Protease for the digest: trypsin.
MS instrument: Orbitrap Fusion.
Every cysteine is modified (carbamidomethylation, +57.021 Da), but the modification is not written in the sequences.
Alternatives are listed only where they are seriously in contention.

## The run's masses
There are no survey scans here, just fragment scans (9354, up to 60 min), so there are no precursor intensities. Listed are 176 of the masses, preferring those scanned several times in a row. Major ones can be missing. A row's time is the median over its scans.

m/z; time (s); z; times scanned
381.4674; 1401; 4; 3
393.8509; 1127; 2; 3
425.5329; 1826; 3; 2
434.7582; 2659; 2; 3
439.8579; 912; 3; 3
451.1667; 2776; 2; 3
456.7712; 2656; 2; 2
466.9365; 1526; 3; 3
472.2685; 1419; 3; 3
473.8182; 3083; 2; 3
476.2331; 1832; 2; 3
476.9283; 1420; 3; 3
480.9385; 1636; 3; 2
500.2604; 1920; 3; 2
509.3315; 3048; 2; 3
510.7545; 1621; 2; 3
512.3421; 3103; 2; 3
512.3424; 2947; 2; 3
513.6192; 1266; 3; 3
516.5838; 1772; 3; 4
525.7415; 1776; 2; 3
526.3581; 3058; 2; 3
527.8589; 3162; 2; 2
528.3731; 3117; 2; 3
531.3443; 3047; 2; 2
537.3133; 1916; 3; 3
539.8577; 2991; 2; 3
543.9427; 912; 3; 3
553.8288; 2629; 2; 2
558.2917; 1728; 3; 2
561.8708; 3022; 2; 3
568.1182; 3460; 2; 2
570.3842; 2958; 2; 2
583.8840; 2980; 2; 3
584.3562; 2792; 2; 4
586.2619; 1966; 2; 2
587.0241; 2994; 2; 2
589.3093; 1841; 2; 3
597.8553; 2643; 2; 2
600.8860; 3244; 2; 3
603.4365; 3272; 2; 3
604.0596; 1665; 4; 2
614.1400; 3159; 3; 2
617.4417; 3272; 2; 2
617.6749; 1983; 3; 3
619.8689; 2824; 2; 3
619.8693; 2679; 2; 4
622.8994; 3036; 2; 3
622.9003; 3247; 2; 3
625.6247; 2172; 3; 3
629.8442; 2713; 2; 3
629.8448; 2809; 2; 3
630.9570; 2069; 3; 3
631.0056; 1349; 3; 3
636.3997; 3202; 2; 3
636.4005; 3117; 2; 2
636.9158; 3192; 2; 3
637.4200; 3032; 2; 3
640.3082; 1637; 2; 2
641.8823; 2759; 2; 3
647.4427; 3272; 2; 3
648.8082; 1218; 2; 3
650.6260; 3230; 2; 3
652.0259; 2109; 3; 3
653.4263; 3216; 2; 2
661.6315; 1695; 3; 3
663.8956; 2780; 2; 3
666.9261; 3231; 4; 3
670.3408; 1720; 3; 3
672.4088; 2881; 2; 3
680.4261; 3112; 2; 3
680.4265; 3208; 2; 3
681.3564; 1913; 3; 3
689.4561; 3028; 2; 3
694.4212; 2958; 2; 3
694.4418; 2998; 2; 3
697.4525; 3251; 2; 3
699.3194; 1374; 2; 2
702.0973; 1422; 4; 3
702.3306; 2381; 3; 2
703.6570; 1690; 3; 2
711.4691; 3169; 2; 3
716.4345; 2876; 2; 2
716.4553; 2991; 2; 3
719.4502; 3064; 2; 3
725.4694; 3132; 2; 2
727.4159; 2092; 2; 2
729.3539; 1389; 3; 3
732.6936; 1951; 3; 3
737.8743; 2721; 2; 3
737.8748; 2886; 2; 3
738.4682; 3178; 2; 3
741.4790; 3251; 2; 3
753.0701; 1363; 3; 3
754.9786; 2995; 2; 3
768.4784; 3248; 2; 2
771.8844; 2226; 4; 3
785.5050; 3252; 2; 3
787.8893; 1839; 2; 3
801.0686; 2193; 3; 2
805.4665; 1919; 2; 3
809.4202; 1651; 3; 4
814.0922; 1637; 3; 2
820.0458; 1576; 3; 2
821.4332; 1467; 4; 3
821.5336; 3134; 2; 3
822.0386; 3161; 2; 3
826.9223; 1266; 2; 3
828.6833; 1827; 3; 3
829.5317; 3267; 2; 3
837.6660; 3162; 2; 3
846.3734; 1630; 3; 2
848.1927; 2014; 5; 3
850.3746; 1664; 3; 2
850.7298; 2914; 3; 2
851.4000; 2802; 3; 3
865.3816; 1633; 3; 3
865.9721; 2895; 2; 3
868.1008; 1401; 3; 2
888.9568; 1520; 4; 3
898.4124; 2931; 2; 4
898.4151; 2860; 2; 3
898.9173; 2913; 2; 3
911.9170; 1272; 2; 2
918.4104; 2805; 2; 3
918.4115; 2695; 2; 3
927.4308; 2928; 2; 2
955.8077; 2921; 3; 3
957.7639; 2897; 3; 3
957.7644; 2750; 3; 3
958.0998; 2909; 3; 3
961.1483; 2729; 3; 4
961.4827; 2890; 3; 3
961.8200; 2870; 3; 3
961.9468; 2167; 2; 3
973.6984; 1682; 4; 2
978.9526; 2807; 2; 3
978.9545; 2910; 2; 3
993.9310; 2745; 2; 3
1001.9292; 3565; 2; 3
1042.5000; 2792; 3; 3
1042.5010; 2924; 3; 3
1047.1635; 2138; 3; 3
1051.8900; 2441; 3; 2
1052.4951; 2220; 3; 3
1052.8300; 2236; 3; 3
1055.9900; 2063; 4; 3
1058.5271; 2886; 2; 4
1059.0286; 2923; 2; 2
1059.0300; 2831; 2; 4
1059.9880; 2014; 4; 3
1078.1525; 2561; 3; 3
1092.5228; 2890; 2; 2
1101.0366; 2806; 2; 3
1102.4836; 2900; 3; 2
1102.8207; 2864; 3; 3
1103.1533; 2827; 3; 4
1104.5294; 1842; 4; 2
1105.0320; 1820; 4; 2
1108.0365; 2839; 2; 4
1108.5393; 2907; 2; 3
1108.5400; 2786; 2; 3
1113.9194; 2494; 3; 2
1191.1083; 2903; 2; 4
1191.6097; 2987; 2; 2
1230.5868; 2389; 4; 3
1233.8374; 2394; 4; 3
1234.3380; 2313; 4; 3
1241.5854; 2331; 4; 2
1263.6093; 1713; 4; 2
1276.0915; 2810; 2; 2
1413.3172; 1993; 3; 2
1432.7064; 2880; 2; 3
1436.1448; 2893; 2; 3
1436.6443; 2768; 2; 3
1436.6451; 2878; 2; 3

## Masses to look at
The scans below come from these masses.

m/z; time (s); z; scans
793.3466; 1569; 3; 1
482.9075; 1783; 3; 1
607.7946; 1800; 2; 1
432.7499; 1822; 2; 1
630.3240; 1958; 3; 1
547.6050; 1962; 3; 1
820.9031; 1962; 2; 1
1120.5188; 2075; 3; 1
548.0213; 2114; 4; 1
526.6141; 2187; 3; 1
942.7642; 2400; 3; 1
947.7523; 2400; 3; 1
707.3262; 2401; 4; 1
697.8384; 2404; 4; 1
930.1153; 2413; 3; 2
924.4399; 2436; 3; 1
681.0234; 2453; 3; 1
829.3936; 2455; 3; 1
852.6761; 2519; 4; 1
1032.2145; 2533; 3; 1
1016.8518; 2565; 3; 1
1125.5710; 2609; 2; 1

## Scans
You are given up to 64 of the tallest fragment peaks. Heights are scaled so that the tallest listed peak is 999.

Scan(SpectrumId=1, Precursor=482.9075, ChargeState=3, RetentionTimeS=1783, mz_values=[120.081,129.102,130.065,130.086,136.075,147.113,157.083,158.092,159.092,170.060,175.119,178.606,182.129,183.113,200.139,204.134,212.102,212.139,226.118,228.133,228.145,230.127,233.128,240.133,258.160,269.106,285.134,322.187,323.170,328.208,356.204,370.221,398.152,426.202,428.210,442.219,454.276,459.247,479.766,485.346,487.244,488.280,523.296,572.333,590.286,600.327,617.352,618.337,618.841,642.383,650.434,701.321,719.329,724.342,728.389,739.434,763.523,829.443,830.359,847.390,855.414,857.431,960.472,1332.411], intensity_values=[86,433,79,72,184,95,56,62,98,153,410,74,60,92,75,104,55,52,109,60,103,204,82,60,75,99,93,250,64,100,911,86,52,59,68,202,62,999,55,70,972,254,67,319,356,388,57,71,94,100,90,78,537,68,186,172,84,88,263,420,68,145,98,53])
Best hit: RAQMLQEMHFR
Conf.: 0.99
Close rivals: none
Fragment matches: 120.081 = imm F; 158.092 = y1-NH3; 175.119 = y1; 178.606 = b3++; 228.145 = b2; 230.127 = y3++; 269.106 = internal MH; 285.134 = internal HF; 322.187 = y2; 328.208 = a3; 356.204 = b3; 398.152 = internal EMH; 442.219 = y3-NH3; 459.247 = y3; 487.244 = b4; 572.333 = a5; 590.286 = y4; 600.327 = b5; 701.321 = y5-H2O; 719.329 = y5; 728.389 = b6; 830.359 = y6-NH3; 847.390 = y6; 857.431 = b7; 960.472 = y7

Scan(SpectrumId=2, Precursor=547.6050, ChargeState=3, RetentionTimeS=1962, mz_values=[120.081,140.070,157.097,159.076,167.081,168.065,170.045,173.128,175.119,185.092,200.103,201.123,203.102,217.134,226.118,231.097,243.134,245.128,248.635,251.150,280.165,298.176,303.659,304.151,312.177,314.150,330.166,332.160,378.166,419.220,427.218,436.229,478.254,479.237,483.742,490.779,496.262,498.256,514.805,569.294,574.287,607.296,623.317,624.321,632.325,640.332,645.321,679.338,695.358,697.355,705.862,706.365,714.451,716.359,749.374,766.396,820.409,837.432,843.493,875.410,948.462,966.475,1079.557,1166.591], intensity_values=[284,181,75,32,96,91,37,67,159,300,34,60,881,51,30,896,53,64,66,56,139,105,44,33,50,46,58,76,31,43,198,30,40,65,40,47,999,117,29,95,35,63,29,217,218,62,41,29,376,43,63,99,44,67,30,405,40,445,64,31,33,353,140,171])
Best hit: TEFPSLEAAAQPSHR
Conf.: 0.99
Close rivals: none
Fragment matches: 120.081 = imm F; 157.097 = internal PS-CO; 167.081 = internal PS-H2O; 173.128 = internal SL-CO; 175.119 = y1; 185.092 = internal PS; 200.103 = internal AQ; 201.123 = internal SL; 203.102 = a2; 217.134 = internal FP-CO; 226.118 = internal QP; 231.097 = b2; 243.134 = internal LE; 245.128 = internal FP; 248.635 = y4++; 280.165 = internal PSL-H2O; 298.176 = internal PSL; 303.659 = y5-H2O++; 304.151 = y5-NH3++; 312.177 = y2; 314.150 = internal FPS-H2O; 330.166 = internal SLE; 332.160 = internal FPS; 378.166 = b3; 419.220 = y8++; 427.218 = internal PSLE; 478.254 = y4-H2O; 479.237 = y4-NH3; 483.742 = y9++; 496.262 = y4; 498.256 = internal PSLEA; 569.294 = internal PSLEAA; 607.296 = y5-NH3; 623.317 = y12-H2O++; 624.321 = y5; 632.325 = y12++; 695.358 = y6; 705.862 = y13++; 706.365 = y13++ 13C; 749.374 = y7-NH3; 766.396 = y7; 820.409 = y8-NH3; 837.432 = y8; 875.410 = b8; 948.462 = y9-H2O; 966.475 = y9; 1079.557 = y10; 1166.591 = y11

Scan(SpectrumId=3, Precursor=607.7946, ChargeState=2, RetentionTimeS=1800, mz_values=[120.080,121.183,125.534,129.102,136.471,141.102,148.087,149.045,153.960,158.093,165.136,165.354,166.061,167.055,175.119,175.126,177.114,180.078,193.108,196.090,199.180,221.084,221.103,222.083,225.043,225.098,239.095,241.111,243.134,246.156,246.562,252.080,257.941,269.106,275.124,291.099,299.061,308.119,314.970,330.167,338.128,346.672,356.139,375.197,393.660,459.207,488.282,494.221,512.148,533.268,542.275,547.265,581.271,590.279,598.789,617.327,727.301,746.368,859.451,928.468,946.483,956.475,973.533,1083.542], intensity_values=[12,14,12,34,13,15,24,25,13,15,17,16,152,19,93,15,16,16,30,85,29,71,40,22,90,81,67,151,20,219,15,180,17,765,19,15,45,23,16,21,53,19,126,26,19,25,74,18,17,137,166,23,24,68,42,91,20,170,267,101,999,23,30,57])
Best hit: MHSLEELEAR
Conf.: 0.99
Close rivals: none
Fragment matches: 158.093 = y1-NH3; 175.119 = y1; 225.098 = internal HS; 241.111 = a2; 243.134 = internal LE; 246.156 = y2; 269.106 = b2; 330.167 = internal SLE; 338.128 = b3-H2O; 356.139 = b3; 375.197 = y3; 459.207 = internal SLEE; 488.282 = y4; 533.268 = y9-H2O++; 542.275 = y9++; 598.789 = prec-H2O++; 617.327 = y5; 727.301 = b6; 746.368 = y6; 859.451 = y7; 928.468 = y8-H2O; 946.483 = y8; 1083.542 = y9

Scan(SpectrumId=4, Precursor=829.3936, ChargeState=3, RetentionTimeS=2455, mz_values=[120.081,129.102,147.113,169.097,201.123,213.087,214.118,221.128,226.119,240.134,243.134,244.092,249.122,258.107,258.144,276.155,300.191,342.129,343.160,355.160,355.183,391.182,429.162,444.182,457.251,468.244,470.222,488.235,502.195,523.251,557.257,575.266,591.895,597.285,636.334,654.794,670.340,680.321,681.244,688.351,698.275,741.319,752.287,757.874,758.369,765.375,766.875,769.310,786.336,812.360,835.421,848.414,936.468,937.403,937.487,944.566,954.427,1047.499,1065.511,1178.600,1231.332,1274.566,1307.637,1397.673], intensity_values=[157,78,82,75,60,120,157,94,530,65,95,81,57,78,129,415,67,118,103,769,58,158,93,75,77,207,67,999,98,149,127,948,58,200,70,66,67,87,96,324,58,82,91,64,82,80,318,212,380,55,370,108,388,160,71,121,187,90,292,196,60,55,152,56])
Best hit: VNESNGNAPAPQELETFLSPDEK
Conf.: 0.99
Close rivals: none
Fragment matches: 120.081 = imm F; 129.102 = y1-H2O; 147.113 = y1; 169.097 = internal AP; 201.123 = internal LS; 213.087 = internal PD; 214.118 = b2; 221.128 = internal TF-CO; 226.119 = internal PQ; 240.134 = internal APA; 243.134 = internal EL; 244.092 = internal NE; 249.122 = internal TF; 258.107 = internal QE; 258.144 = y2-H2O; 276.155 = y2; 342.129 = internal PDE; 343.160 = b3; 355.160 = internal PQE; 391.182 = y3; 429.162 = internal SPDE; 468.244 = internal PQEL; 470.222 = y4-H2O; 488.235 = y4; 523.251 = internal PAPQE; 557.257 = y5-H2O; 575.266 = y5; 597.285 = internal PQELE; 636.334 = internal PAPQEL; 670.340 = y6-H2O; 688.351 = y6; 698.275 = b7-NH3; 757.874 = y13-H2O++; 758.369 = y13-NH3++; 766.875 = y13++; 769.310 = b8-NH3; 786.336 = b8; 835.421 = y7; 936.468 = y8; 937.403 = b10-NH3; 954.427 = b10; 1047.499 = y9-H2O; 1065.511 = y9; 1178.600 = y10; 1307.637 = y11

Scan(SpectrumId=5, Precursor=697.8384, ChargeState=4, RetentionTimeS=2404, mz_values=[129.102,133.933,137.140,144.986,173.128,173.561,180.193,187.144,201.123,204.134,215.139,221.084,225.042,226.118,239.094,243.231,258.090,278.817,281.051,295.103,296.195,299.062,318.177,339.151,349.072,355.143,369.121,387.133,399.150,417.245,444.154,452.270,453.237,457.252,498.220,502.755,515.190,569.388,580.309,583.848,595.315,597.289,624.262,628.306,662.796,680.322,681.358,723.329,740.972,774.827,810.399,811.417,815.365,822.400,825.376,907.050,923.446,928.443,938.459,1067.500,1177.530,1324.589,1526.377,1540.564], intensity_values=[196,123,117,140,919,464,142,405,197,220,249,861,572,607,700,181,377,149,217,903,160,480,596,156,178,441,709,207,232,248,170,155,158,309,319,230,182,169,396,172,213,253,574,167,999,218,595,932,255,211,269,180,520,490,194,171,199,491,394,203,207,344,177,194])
Best hit: SIPQPDGEVVVTLEPCEGAETYVNGK
Conf.: 0.90
Close rivals: none
Fragment matches: 129.102 = y1-H2O; 173.128 = a2; 201.123 = b2; 204.134 = y2; 318.177 = y3; 369.121 = internal EPC-H2O; 387.133 = internal EPC; 399.150 = internal PDGE; 417.245 = y4; 444.154 = internal PCEG; 498.220 = internal PDGEV; 515.190 = internal PCEGA; 580.309 = y5; 597.289 = internal PDGEVV; 624.262 = internal PQPDGE; 662.796 = y12++; 681.358 = y6; 810.399 = y7; 825.376 = y15-H2O++; 923.446 = b9; 938.459 = y9; 1067.500 = y10; 1324.589 = y12

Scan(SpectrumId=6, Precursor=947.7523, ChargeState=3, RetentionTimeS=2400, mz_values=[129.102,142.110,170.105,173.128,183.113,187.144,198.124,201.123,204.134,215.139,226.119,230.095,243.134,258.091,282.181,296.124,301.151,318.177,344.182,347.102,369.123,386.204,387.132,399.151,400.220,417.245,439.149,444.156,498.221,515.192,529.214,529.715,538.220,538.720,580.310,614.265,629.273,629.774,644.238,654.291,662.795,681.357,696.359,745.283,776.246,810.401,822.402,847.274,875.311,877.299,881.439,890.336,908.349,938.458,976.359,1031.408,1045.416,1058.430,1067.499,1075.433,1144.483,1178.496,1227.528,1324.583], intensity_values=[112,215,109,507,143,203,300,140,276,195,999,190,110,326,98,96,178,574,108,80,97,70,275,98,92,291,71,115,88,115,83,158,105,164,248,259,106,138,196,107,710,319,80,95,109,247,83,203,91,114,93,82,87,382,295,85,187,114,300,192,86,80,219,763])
Compared with scan 5, the neutral mass is about 52.91 Da heavier. Shared peaks include that scan's y4, y5, y6, y7, y9, y10, y12 and y12++. Moved by the same mass: scan 5's b9 to 976.359.
Best hit: SIPQPDGEVVVTLEPCEGAETYVNGK and an iron(III) ion in place of three protons (+52.911 Da), position not fixed by the fragments
Conf.: 0.90
Close rivals: none
Fragment matches: 129.102 = y1-H2O; 173.128 = a2; 183.113 = b2-H2O; 187.144 = internal TL-CO; 198.124 = internal PQ-CO; 201.123 = b2; 204.134 = y2; 215.139 = internal TL; 226.119 = internal PQ; 230.095 = internal PC-CO; 243.134 = internal LE; 258.091 = internal PC; 301.151 = y3-NH3; 318.177 = y3; 344.182 = internal TLE; 347.102 = internal CEG; 369.123 = internal EPC-H2O; 387.132 = internal EPC; 400.220 = y4-NH3; 417.245 = y4; 444.156 = internal PCEG; 515.192 = internal PCEGA; 580.310 = y5; 614.265 = y11++; 644.238 = internal PCEGAE; 662.795 = y12++; 681.357 = y6; 810.401 = y7; 877.299 = b8; 881.439 = y8; 938.458 = y9; 976.359 = b9; 1067.499 = y10; 1075.433 = b10; 1227.528 = y11; 1324.583 = y12

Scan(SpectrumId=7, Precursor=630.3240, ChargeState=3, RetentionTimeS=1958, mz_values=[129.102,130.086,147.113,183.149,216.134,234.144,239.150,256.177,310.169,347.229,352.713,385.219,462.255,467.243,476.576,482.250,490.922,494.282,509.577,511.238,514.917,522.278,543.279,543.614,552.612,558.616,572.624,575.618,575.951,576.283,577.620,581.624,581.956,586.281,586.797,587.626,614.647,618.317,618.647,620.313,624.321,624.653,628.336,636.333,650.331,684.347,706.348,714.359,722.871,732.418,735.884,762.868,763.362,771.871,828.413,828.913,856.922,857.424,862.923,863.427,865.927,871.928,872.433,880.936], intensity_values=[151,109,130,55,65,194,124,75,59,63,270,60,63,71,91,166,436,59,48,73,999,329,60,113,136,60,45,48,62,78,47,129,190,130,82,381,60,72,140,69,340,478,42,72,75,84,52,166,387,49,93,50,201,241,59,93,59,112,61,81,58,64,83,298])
Best hit: unidentified

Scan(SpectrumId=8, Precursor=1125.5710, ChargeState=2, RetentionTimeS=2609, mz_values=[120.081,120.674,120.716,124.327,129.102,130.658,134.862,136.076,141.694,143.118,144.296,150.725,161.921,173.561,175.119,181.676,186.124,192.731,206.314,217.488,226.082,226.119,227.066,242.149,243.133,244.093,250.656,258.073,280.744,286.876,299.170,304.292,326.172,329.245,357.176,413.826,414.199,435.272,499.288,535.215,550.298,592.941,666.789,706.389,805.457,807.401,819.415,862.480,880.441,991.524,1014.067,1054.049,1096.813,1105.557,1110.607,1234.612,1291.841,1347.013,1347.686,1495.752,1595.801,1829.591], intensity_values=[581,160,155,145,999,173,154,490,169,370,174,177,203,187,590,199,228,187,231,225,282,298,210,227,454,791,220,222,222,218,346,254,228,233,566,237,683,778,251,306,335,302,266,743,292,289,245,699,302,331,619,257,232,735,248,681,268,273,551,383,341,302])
Best hit: GIQDLQTFLENEGVGVDLFR
Conf.: 0.99
Close rivals: none
Fragment matches: 120.081 = imm F; 143.118 = a2; 175.119 = y1; 299.170 = b3; 357.176 = internal IQD; 414.199 = b4; 435.272 = y3; 550.298 = y4; 706.389 = y6; 805.457 = y7; 862.480 = y8; 991.524 = y9; 1105.557 = y10; 1234.612 = y11; 1347.686 = y12; 1595.801 = y14

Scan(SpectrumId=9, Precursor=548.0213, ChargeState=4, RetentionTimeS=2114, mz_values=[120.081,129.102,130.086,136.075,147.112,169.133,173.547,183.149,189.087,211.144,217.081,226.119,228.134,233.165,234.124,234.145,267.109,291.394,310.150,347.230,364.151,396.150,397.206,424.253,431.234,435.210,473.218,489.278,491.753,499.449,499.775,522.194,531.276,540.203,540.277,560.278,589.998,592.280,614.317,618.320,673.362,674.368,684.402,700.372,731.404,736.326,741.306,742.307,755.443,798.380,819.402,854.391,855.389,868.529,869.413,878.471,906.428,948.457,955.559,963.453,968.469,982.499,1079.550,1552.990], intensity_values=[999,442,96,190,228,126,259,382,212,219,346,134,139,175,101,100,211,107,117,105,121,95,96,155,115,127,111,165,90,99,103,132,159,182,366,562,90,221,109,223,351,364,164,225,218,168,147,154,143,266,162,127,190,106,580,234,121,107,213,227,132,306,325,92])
Best hit: GSEEHPVINFPLATHYSYK
Conf.: 0.99
Close rivals: none
Fragment matches: 120.081 = imm F; 129.102 = y1-H2O; 130.086 = y1-NH3; 136.075 = imm Y; 147.112 = y1; 310.150 = internal ATH; 396.150 = internal EEH; 397.206 = y3; 424.253 = internal PVIN; 435.210 = y7++; 473.218 = b9-H2O++; 491.753 = y8++; 522.194 = b5-H2O; 531.276 = y9-H2O++; 540.203 = b5; 540.277 = y9++; 736.326 = b7; 798.380 = y6; 869.413 = y7; 963.453 = b9; 982.499 = y8; 1079.550 = y9

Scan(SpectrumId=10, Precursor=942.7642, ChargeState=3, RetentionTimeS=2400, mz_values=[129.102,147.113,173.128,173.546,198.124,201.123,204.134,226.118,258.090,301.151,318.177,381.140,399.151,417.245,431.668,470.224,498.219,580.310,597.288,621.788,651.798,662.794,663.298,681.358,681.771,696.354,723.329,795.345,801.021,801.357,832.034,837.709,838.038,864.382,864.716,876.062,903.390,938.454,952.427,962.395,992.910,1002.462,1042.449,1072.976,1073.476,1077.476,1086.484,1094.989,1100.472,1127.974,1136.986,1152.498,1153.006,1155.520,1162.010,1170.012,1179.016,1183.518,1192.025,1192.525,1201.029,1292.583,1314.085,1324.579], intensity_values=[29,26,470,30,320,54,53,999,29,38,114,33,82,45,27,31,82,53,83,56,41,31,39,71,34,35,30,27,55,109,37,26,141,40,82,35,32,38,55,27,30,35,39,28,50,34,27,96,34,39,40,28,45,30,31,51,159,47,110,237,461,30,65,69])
Against scan 5, the neutral mass is about 37.95 Da heavier. Recurring here: that scan's y2, y3, y4, y5, y6, y9, y12 and y12++.
Best hit: SIPQPDGEVVVTLEPCEGAETYVNGK plus a calcium ion in place of two protons (+37.947 Da), site not determined
Conf.: 0.90
Close rivals: none
Fragment matches: 129.102 = y1-H2O; 147.113 = y1; 173.128 = a2; 201.123 = b2; 204.134 = y2; 301.151 = y3-NH3; 318.177 = y3; 399.151 = internal PDGE; 417.245 = y4; 498.219 = internal PDGEV; 580.310 = y5; 597.288 = internal PDGEVV; 662.794 = y12++; 663.298 = y12++ 13C; 681.358 = y6; 876.062 = y24+++; 938.454 = y9; 952.427 = y17++; 1086.484 = y20-NH3++; 1094.989 = y20++; 1152.498 = y21++; 1153.006 = y21++ 13C; 1192.025 = y22-H2O++; 1192.525 = y22-NH3++; 1201.029 = y22++; 1324.579 = y12

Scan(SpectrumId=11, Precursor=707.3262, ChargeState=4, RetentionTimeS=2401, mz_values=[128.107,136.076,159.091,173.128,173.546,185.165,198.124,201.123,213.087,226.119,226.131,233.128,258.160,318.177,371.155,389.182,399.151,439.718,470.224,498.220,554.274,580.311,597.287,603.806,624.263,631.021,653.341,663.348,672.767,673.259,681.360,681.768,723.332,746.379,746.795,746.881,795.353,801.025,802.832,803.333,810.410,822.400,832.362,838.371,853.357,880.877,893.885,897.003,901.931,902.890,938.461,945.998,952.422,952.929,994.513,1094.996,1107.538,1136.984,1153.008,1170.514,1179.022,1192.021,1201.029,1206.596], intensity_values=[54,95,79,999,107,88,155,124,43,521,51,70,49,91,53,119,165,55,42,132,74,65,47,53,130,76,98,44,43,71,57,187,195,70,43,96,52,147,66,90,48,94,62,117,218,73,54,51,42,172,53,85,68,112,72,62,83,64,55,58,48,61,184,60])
Same neutral mass as scan 10, at another charge and at about the same time. A modification may sit on another residue here, which would move the fragments between the two sites. Shared peaks include scan 10's b2, y3, y5, y6, y9, y17++, y20++ and y22++.
Best hit: SIPQPDGEVVVTLEPCEGAETYVNGK plus a calcium ion in place of two protons (+37.947 Da), site not determined
Conf.: 0.90
Close rivals: none
Fragment matches: 136.076 = imm Y; 173.128 = a2; 198.124 = internal PQ-CO; 201.123 = b2; 213.087 = internal PD; 226.119 = internal PQ; 318.177 = y3; 399.151 = internal PDGE; 498.220 = internal PDGEV; 580.311 = y5; 597.287 = internal PDGEVV; 624.263 = internal PQPDGE; 663.348 = y6-H2O; 672.767 = y12-H2O++; 673.259 = y12-NH3++; 681.360 = y6; 681.768 = y12++; 802.832 = y14++; 803.333 = y14++ 13C; 853.357 = y15++; 893.885 = y16-H2O++; 902.890 = y16++; 938.461 = y9; 952.422 = y17++; 952.929 = y17++ 13C; 1094.996 = y20++; 1192.021 = y22-H2O++; 1201.029 = y22++

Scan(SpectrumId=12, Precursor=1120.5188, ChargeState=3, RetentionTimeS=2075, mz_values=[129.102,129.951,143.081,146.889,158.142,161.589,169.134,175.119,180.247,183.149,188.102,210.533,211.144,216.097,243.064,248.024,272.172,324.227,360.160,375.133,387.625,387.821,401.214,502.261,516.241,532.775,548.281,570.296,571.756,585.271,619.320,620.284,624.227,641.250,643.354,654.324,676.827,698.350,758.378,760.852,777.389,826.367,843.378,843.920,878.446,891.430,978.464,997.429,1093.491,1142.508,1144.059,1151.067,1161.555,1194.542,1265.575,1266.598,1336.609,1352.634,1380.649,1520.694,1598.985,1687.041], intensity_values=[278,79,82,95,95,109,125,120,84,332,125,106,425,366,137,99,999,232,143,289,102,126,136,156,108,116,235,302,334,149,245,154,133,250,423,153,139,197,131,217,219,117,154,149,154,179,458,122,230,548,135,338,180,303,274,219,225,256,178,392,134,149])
Best hit: NTTGKPEDGNQPLIMDQPSAATDSNGTAFEPR
Conf.: 0.99
Close rivals: none
Fragment matches: 143.081 = internal AA; 175.119 = y1; 183.149 = internal PL-CO; 188.102 = a2; 211.144 = internal PL; 216.097 = b2; 272.172 = y2; 324.227 = internal PLI; 360.160 = internal IMD; 375.133 = internal MDQ; 401.214 = y3; 502.261 = b5; 548.281 = y4; 570.296 = internal PLIMD; 571.756 = b11++; 619.320 = y5; 620.284 = b12++; 641.250 = internal PEDGNQ; 676.827 = b13++; 698.350 = internal PLIMDQ; 760.852 = y15++; 777.389 = y7; 843.378 = b8; 891.430 = y8; 978.464 = y9; 997.429 = b10-NH3; 1093.491 = y10; 1142.508 = b11; 1194.542 = y11; 1265.575 = y12; 1336.609 = y13; 1352.634 = b13; 1520.694 = y15

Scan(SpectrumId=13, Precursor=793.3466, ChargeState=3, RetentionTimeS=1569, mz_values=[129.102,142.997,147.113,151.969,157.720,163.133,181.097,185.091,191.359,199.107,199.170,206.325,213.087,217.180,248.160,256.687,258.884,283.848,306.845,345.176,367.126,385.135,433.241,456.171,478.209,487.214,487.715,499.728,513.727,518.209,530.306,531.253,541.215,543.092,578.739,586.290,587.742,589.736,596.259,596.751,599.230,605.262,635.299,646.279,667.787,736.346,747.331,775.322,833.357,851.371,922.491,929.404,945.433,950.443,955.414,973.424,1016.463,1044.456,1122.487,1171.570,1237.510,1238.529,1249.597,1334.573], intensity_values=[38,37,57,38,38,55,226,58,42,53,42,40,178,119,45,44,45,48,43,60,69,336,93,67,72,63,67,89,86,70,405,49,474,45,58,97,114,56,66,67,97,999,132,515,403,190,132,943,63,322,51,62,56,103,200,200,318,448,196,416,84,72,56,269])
Best hit: REGSTDEPTAPDGDVDTSDANTK
Conf.: 0.99
Close rivals: none
Fragment matches: 129.102 = y1-H2O; 147.113 = y1; 181.097 = internal PT-H2O; 185.091 = internal PD-CO; 199.107 = internal PT; 213.087 = internal PD; 248.160 = y2; 345.176 = y3-NH3; 385.135 = internal PDGD; 433.241 = y4; 478.209 = b9-H2O++; 487.214 = b9++; 487.715 = b9++ 13C; 513.727 = b10-H2O++; 531.253 = b5; 599.230 = internal PDGDVD; 635.299 = y6; 646.279 = b6; 667.787 = y13++; 736.346 = y7; 747.331 = a7; 775.322 = b7; 833.357 = y8-H2O; 851.371 = y8; 945.433 = a9; 950.443 = y9; 955.414 = b9-H2O; 973.424 = b9; 1016.463 = a10; 1044.456 = b10; 1122.487 = y11; 1237.510 = y12; 1238.529 = b12-H2O; 1334.573 = y13

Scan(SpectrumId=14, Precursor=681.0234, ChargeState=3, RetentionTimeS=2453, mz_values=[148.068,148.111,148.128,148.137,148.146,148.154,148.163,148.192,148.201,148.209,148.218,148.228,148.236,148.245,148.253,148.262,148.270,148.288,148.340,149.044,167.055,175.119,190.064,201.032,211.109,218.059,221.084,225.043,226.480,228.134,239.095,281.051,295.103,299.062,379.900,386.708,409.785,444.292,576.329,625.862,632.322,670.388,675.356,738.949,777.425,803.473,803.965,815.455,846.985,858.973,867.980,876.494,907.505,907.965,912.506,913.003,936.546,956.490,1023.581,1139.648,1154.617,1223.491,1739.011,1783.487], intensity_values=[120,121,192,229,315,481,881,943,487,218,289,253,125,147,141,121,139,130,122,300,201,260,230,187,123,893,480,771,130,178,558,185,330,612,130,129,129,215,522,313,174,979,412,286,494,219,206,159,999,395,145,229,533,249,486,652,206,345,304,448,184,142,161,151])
Best hit: GCMSELLVPLRDPELGVR
Conf.: 0.99
Close rivals: none
Fragment matches: 175.119 = y1; 190.064 = a2; 218.059 = b2; 444.292 = y4; 576.329 = y10++; 625.862 = y11++; 670.388 = y6; 738.949 = y13++; 803.473 = y14++; 846.985 = y15++; 912.506 = y16++; 913.003 = y16++ 13C

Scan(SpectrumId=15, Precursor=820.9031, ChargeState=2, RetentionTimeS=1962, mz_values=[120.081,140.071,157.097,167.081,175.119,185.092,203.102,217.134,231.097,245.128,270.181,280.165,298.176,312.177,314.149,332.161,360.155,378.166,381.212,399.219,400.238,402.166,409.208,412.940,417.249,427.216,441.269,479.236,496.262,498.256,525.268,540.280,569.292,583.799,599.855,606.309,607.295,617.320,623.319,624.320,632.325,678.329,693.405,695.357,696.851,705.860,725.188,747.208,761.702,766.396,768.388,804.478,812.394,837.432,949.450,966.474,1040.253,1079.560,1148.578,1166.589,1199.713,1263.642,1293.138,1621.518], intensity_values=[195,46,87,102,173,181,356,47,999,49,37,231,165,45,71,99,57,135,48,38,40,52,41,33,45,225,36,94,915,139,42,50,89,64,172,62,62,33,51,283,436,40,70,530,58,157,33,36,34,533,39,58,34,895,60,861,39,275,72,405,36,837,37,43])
The same neutral mass as scan 2, in a different charge state and at about the same time. Recurring here: that scan's y6, y7, y8, y9, y10, y11, y12++ and y13++.
Best hit: TEFPSLEAAAQPSHR
Conf.: 0.99
Close rivals: none
Fragment matches: 120.081 = imm F; 157.097 = internal PS-CO; 167.081 = internal PS-H2O; 175.119 = y1; 185.092 = internal PS; 203.102 = a2; 217.134 = internal FP-CO; 231.097 = b2; 245.128 = internal FP; 280.165 = internal PSL-H2O; 298.176 = internal PSL; 312.177 = y2; 314.149 = internal FPS-H2O; 332.161 = internal FPS; 360.155 = b3-H2O; 378.166 = b3; 427.216 = internal PSLE; 479.236 = y4-NH3; 496.262 = y4; 498.256 = internal PSLEA; 540.280 = y10++; 569.292 = internal PSLEAA; 583.799 = y11++; 606.309 = y5-H2O; 607.295 = y5-NH3; 623.319 = y12-H2O++; 624.320 = y5; 632.325 = y12++; 678.329 = y6-NH3; 695.357 = y6; 696.851 = y13-H2O++; 705.860 = y13++; 766.396 = y7; 812.394 = prec-NH3++; 837.432 = y8; 949.450 = y9-NH3; 966.474 = y9; 1079.560 = y10; 1148.578 = y11-H2O; 1166.589 = y11; 1263.642 = y12

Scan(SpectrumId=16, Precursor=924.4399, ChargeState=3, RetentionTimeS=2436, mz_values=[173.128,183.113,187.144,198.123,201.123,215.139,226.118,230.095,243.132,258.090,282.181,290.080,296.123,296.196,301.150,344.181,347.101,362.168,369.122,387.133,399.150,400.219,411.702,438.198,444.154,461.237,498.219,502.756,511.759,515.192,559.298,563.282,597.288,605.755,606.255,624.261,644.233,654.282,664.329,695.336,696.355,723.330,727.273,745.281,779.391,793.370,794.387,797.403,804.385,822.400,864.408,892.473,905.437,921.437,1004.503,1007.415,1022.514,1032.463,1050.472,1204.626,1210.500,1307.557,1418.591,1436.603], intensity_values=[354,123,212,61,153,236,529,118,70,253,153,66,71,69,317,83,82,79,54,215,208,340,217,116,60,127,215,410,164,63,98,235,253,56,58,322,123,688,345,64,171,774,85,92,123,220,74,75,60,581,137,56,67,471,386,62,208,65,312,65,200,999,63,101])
Against scan 5, this peptide measures about 17.03 Da lighter. Shared peaks include that scan's b2. Moved by the same mass: that scan's y3 to 301.150, y4 to 400.219, y5 to 563.282, y6 to 664.329, y7 to 793.370.
Best hit: SIPQPDGEVVVTLEPCEGAETYVN[-17.0265]GK
Conf.: 0.75
Close rivals: another sequence or form, probability 0.25
Fragment matches: 173.128 = a2; 183.113 = b2-H2O; 187.144 = internal TL-CO; 198.123 = internal PQ-CO; 201.123 = b2; 215.139 = internal TL; 226.118 = internal PQ; 230.095 = internal PC-CO; 243.132 = internal LE; 258.090 = internal PC; 290.080 = internal CE; 301.150 = y3; 344.181 = internal TLE; 347.101 = internal CEG; 369.122 = internal EPC-H2O; 387.133 = internal EPC; 399.150 = internal PDGE; 400.219 = y4; 438.198 = internal PQPD; 444.154 = internal PCEG; 498.219 = internal PDGEV; 515.192 = internal PCEGA; 563.282 = y5; 597.288 = internal PDGEVV; 605.755 = y11++; 606.255 = y11++ 13C; 624.261 = internal PQPDGE; 644.233 = internal PCEGAE; 654.282 = y12++; 664.329 = y6; 695.336 = b7; 793.370 = y7; 864.408 = y8; 905.437 = b9-H2O; 921.437 = y9; 1004.503 = b10-H2O; 1022.514 = b10; 1032.463 = y10-H2O; 1050.472 = y10; 1204.626 = b12-H2O; 1210.500 = y11; 1307.557 = y12; 1418.591 = y13-H2O; 1436.603 = y13

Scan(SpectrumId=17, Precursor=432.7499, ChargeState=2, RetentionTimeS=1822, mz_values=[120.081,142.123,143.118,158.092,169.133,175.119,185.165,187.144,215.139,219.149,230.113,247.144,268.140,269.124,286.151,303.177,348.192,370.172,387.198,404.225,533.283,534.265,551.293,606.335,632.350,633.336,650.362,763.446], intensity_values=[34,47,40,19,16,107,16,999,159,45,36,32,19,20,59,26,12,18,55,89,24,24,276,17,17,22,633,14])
Best hit: TIVFTQR
Conf.: 0.99
Close rivals: none
Fragment matches: 120.081 = imm F; 158.092 = y1-NH3; 175.119 = y1; 187.144 = a2; 215.139 = b2; 219.149 = internal VF-CO; 230.113 = internal TQ; 247.144 = internal VF; 286.151 = y2-NH3; 303.177 = y2; 348.192 = internal VFT; 387.198 = y3-NH3; 404.225 = y3; 533.283 = y4-H2O; 534.265 = y4-NH3; 551.293 = y4; 632.350 = y5-H2O; 633.336 = y5-NH3; 650.362 = y5; 763.446 = y6

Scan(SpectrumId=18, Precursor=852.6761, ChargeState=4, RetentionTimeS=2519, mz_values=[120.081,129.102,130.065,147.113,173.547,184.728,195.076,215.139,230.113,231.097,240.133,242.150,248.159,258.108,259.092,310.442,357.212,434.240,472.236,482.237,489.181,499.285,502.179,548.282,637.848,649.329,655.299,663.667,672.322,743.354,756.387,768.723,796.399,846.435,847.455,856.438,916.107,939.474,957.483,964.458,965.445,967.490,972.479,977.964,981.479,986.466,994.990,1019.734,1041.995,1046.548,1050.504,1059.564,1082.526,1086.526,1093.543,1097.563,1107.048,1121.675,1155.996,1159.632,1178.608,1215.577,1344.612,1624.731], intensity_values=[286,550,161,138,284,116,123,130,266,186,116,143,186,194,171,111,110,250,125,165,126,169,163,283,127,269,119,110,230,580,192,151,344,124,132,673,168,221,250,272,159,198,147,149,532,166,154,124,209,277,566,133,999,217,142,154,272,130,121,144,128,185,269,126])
Best hit: KIDDAEALTEEEIQEKEQLLTQGFTNWTK
Conf.: 0.99
Close rivals: none
Fragment matches: 120.081 = imm F; 129.102 = y1-H2O; 147.113 = y1; 215.139 = internal LT; 230.113 = internal TQ; 231.097 = internal TE; 242.150 = internal IQ; 248.159 = y2; 258.108 = internal QE; 259.092 = internal EE; 357.212 = b3; 434.240 = y3; 472.236 = b4; 482.237 = y8-H2O++; 489.181 = internal TEEE; 499.285 = internal IQEK; 548.282 = y4; 649.329 = y5; 655.299 = b6-NH3; 672.322 = b6; 743.354 = b7; 796.399 = y6; 847.455 = y14++; 856.438 = b8; 939.474 = b9-H2O; 957.483 = b9; 964.458 = y8-NH3; 967.490 = y16-NH3++; 977.964 = b17-NH3++; 981.479 = y8; 986.466 = b17++; 1041.995 = b18-NH3++; 1050.504 = b18++; 1082.526 = y9; 1086.526 = b10; 1107.048 = b19++; 1215.577 = b11; 1344.612 = b12

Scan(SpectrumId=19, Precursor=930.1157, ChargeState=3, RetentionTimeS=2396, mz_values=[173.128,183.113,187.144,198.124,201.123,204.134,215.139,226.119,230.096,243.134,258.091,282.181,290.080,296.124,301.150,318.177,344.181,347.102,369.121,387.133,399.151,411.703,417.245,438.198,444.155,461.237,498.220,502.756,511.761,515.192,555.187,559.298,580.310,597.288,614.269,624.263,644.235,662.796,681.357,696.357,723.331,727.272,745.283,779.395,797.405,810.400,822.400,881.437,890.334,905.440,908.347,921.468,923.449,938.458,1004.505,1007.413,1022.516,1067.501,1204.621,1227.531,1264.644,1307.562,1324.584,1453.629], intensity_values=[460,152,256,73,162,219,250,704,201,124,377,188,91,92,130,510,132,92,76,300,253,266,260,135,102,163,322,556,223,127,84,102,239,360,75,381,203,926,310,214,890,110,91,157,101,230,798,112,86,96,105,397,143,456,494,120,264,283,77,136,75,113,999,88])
The same neutral mass as scan 5, at another charge and at about the same time. Recurring here: scan 5's y4, y5, y6, y7, y9, y10, y12 and y12++.
Best hit: SIPQPDGEVVVTLEPCEGAETYVNGK
Conf.: 0.99
Close rivals: none
Fragment matches: 173.128 = a2; 183.113 = b2-H2O; 187.144 = internal TL-CO; 198.124 = internal PQ-CO; 201.123 = b2; 204.134 = y2; 215.139 = internal TL; 226.119 = internal PQ; 230.096 = internal PC-CO; 243.134 = internal LE; 258.091 = internal PC; 290.080 = internal CE; 301.150 = y3-NH3; 318.177 = y3; 344.181 = internal TLE; 347.102 = internal CEG; 369.121 = internal EPC-H2O; 387.133 = internal EPC; 399.151 = internal PDGE; 417.245 = y4; 438.198 = internal PQPD; 444.155 = internal PCEG; 498.220 = internal PDGEV; 515.192 = internal PCEGA; 580.310 = y5; 597.288 = internal PDGEVV; 614.269 = y11++; 624.263 = internal PQPDGE; 644.235 = internal PCEGAE; 662.796 = y12++; 681.357 = y6; 810.400 = y7; 881.437 = y8; 905.440 = b9-H2O; 923.449 = b9; 938.458 = y9; 1004.505 = b10-H2O; 1022.516 = b10; 1067.501 = y10; 1204.621 = b12-H2O; 1227.531 = y11; 1307.562 = y12-NH3; 1324.584 = y12; 1453.629 = y13

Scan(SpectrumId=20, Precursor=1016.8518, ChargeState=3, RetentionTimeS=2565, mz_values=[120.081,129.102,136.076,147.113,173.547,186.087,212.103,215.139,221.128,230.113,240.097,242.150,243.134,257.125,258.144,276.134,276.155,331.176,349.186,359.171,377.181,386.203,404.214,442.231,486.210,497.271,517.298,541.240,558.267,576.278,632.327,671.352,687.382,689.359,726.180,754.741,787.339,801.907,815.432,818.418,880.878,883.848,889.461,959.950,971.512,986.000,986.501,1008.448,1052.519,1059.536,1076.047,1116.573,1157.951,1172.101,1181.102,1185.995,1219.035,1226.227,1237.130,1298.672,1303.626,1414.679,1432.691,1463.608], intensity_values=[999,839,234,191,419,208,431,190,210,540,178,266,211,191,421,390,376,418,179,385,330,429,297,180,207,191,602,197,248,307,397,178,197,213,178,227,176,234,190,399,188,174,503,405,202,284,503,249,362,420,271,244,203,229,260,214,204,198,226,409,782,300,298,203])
Best hit: AGTFQALELFGQQLLQGGHYASVDIQEK
Conf.: 0.99
Close rivals: none
Fragment matches: 120.081 = imm F; 129.102 = y1-H2O; 136.076 = imm Y; 147.113 = y1; 186.087 = internal GQ; 212.103 = b3-H2O; 215.139 = internal LE-CO; 230.113 = b3; 242.150 = internal QL; 243.134 = internal LE; 257.125 = internal QQ; 258.144 = y2-H2O; 276.134 = internal FQ; 276.155 = y2; 349.186 = a4; 359.171 = b4-H2O; 377.181 = b4; 386.203 = y3-H2O; 404.214 = y3; 442.231 = internal QALE; 517.298 = y4; 558.267 = b6-H2O; 576.278 = b6; 632.327 = y5; 671.352 = b7-H2O; 689.359 = b7; 889.461 = y8; 986.000 = y18++; 986.501 = y18++ 13C; 1052.519 = y9; 1059.536 = y19++; 1237.130 = y22++; 1303.626 = y12

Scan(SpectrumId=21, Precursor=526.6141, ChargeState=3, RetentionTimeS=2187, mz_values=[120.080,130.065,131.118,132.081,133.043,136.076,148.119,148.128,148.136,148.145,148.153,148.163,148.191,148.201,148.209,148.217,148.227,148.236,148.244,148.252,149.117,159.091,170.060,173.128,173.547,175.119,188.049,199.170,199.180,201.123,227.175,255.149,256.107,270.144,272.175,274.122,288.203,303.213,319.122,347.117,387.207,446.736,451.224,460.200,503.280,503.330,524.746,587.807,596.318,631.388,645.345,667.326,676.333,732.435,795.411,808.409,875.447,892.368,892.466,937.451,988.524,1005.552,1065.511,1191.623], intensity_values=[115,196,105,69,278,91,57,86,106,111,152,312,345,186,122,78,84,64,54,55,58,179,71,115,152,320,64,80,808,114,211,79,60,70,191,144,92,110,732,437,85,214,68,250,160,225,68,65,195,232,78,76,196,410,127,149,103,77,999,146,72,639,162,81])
Best hit: LLCWLCTQSLKR
Conf.: 0.99
Close rivals: none
Fragment matches: 133.043 = imm C(cam); 159.091 = imm W; 173.128 = internal SL-CO; 175.119 = y1; 199.180 = a2; 201.123 = internal SL; 227.175 = b2; 274.122 = internal LC; 303.213 = y2; 319.122 = internal CW-CO; 347.117 = internal CW; 387.207 = b3; 446.736 = y7++; 451.224 = y10+++; 460.200 = internal LCW; 503.280 = y8++; 503.330 = y4; 587.807 = y9-NH3++; 596.318 = y9++; 631.388 = y5; 667.326 = y10-H2O++; 676.333 = y10++; 732.435 = y6; 875.447 = y7-NH3; 892.466 = y7; 988.524 = y8-NH3; 1005.552 = y8; 1191.623 = y9

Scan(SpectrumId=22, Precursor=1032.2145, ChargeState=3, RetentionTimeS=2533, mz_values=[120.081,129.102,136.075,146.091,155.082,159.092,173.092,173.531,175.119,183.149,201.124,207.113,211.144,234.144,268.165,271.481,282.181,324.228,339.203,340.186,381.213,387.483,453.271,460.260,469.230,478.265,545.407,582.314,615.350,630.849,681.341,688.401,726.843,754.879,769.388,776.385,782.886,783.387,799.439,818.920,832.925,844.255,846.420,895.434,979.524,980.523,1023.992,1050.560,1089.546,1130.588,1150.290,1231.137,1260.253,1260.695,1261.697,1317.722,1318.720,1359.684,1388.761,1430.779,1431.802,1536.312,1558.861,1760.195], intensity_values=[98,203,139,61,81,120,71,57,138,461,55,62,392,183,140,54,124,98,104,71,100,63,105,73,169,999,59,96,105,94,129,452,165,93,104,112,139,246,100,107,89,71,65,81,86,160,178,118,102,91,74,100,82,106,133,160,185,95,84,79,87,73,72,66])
Best hit: LPIEEPYLHDATAGGVLGPLAYQPIPFSK picked at isotope +1
Conf.: 0.99
Close rivals: none
Fragment matches: 120.081 = imm F; 129.102 = y1-H2O; 136.075 = imm Y; 155.082 = internal GP; 173.092 = internal AT; 183.149 = a2; 211.144 = b2; 234.144 = y2; 268.165 = internal LGP; 282.181 = internal PLA; 324.228 = b3; 339.203 = internal QPI; 340.186 = internal PIE; 381.213 = y3; 453.271 = b4; 460.260 = y4-H2O; 469.230 = internal PIEE; 478.265 = y4; 582.314 = b5; 630.849 = y11++; 681.341 = b12-H2O++; 688.401 = y6; 782.886 = b15++; 783.387 = b15++ 13C; 799.439 = y7-NH3; 979.524 = y8; 980.523 = y8 13C; 1050.560 = y9; 1130.588 = b22-H2O++; 1260.695 = y11; 1261.697 = y11 13C; 1317.722 = y12; 1318.720 = y12 13C

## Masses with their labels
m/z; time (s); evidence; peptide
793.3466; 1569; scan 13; REGSTDEPTAPDGDVDTSDANTK
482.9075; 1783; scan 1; RAQMLQEMHFR
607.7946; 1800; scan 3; MHSLEELEAR
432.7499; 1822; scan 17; TIVFTQR
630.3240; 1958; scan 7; no label
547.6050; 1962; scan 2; TEFPSLEAAAQPSHR
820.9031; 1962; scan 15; TEFPSLEAAAQPSHR
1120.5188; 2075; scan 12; NTTGKPEDGNQPLIMDQPSAATDSNGTAFEPR
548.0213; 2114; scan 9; GSEEHPVINFPLATHYSYK
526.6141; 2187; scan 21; LLCWLCTQSLKR
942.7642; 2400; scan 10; SIPQPDGEVVVTLEPCEGAETYVNGK, carrying a calcium ion in place of two protons (+37.947 Da) at an undetermined site
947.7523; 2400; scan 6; SIPQPDGEVVVTLEPCEGAETYVNGK plus an iron(III) ion in place of three protons (+52.911 Da), site not determined
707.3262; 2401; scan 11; SIPQPDGEVVVTLEPCEGAETYVNGK with a calcium ion in place of two protons (+37.947 Da); the site is not settled
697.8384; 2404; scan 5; SIPQPDGEVVVTLEPCEGAETYVNGK
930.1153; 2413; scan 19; SIPQPDGEVVVTLEPCEGAETYVNGK
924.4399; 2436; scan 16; SIPQPDGEVVVTLEPCEGAETYVN[-17.0265]GK (uncertain)
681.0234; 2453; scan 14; GCMSELLVPLRDPELGVR
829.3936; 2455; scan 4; VNESNGNAPAPQELETFLSPDEK
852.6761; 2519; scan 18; KIDDAEALTEEEIQEKEQLLTQGFTNWTK
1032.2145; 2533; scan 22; LPIEEPYLHDATAGGVLGPLAYQPIPFSK picked at isotope +1
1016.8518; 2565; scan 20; AGTFQALELFGQQLLQGGHYASVDIQEK
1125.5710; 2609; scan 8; GIQDLQTFLENEGVGVDLFR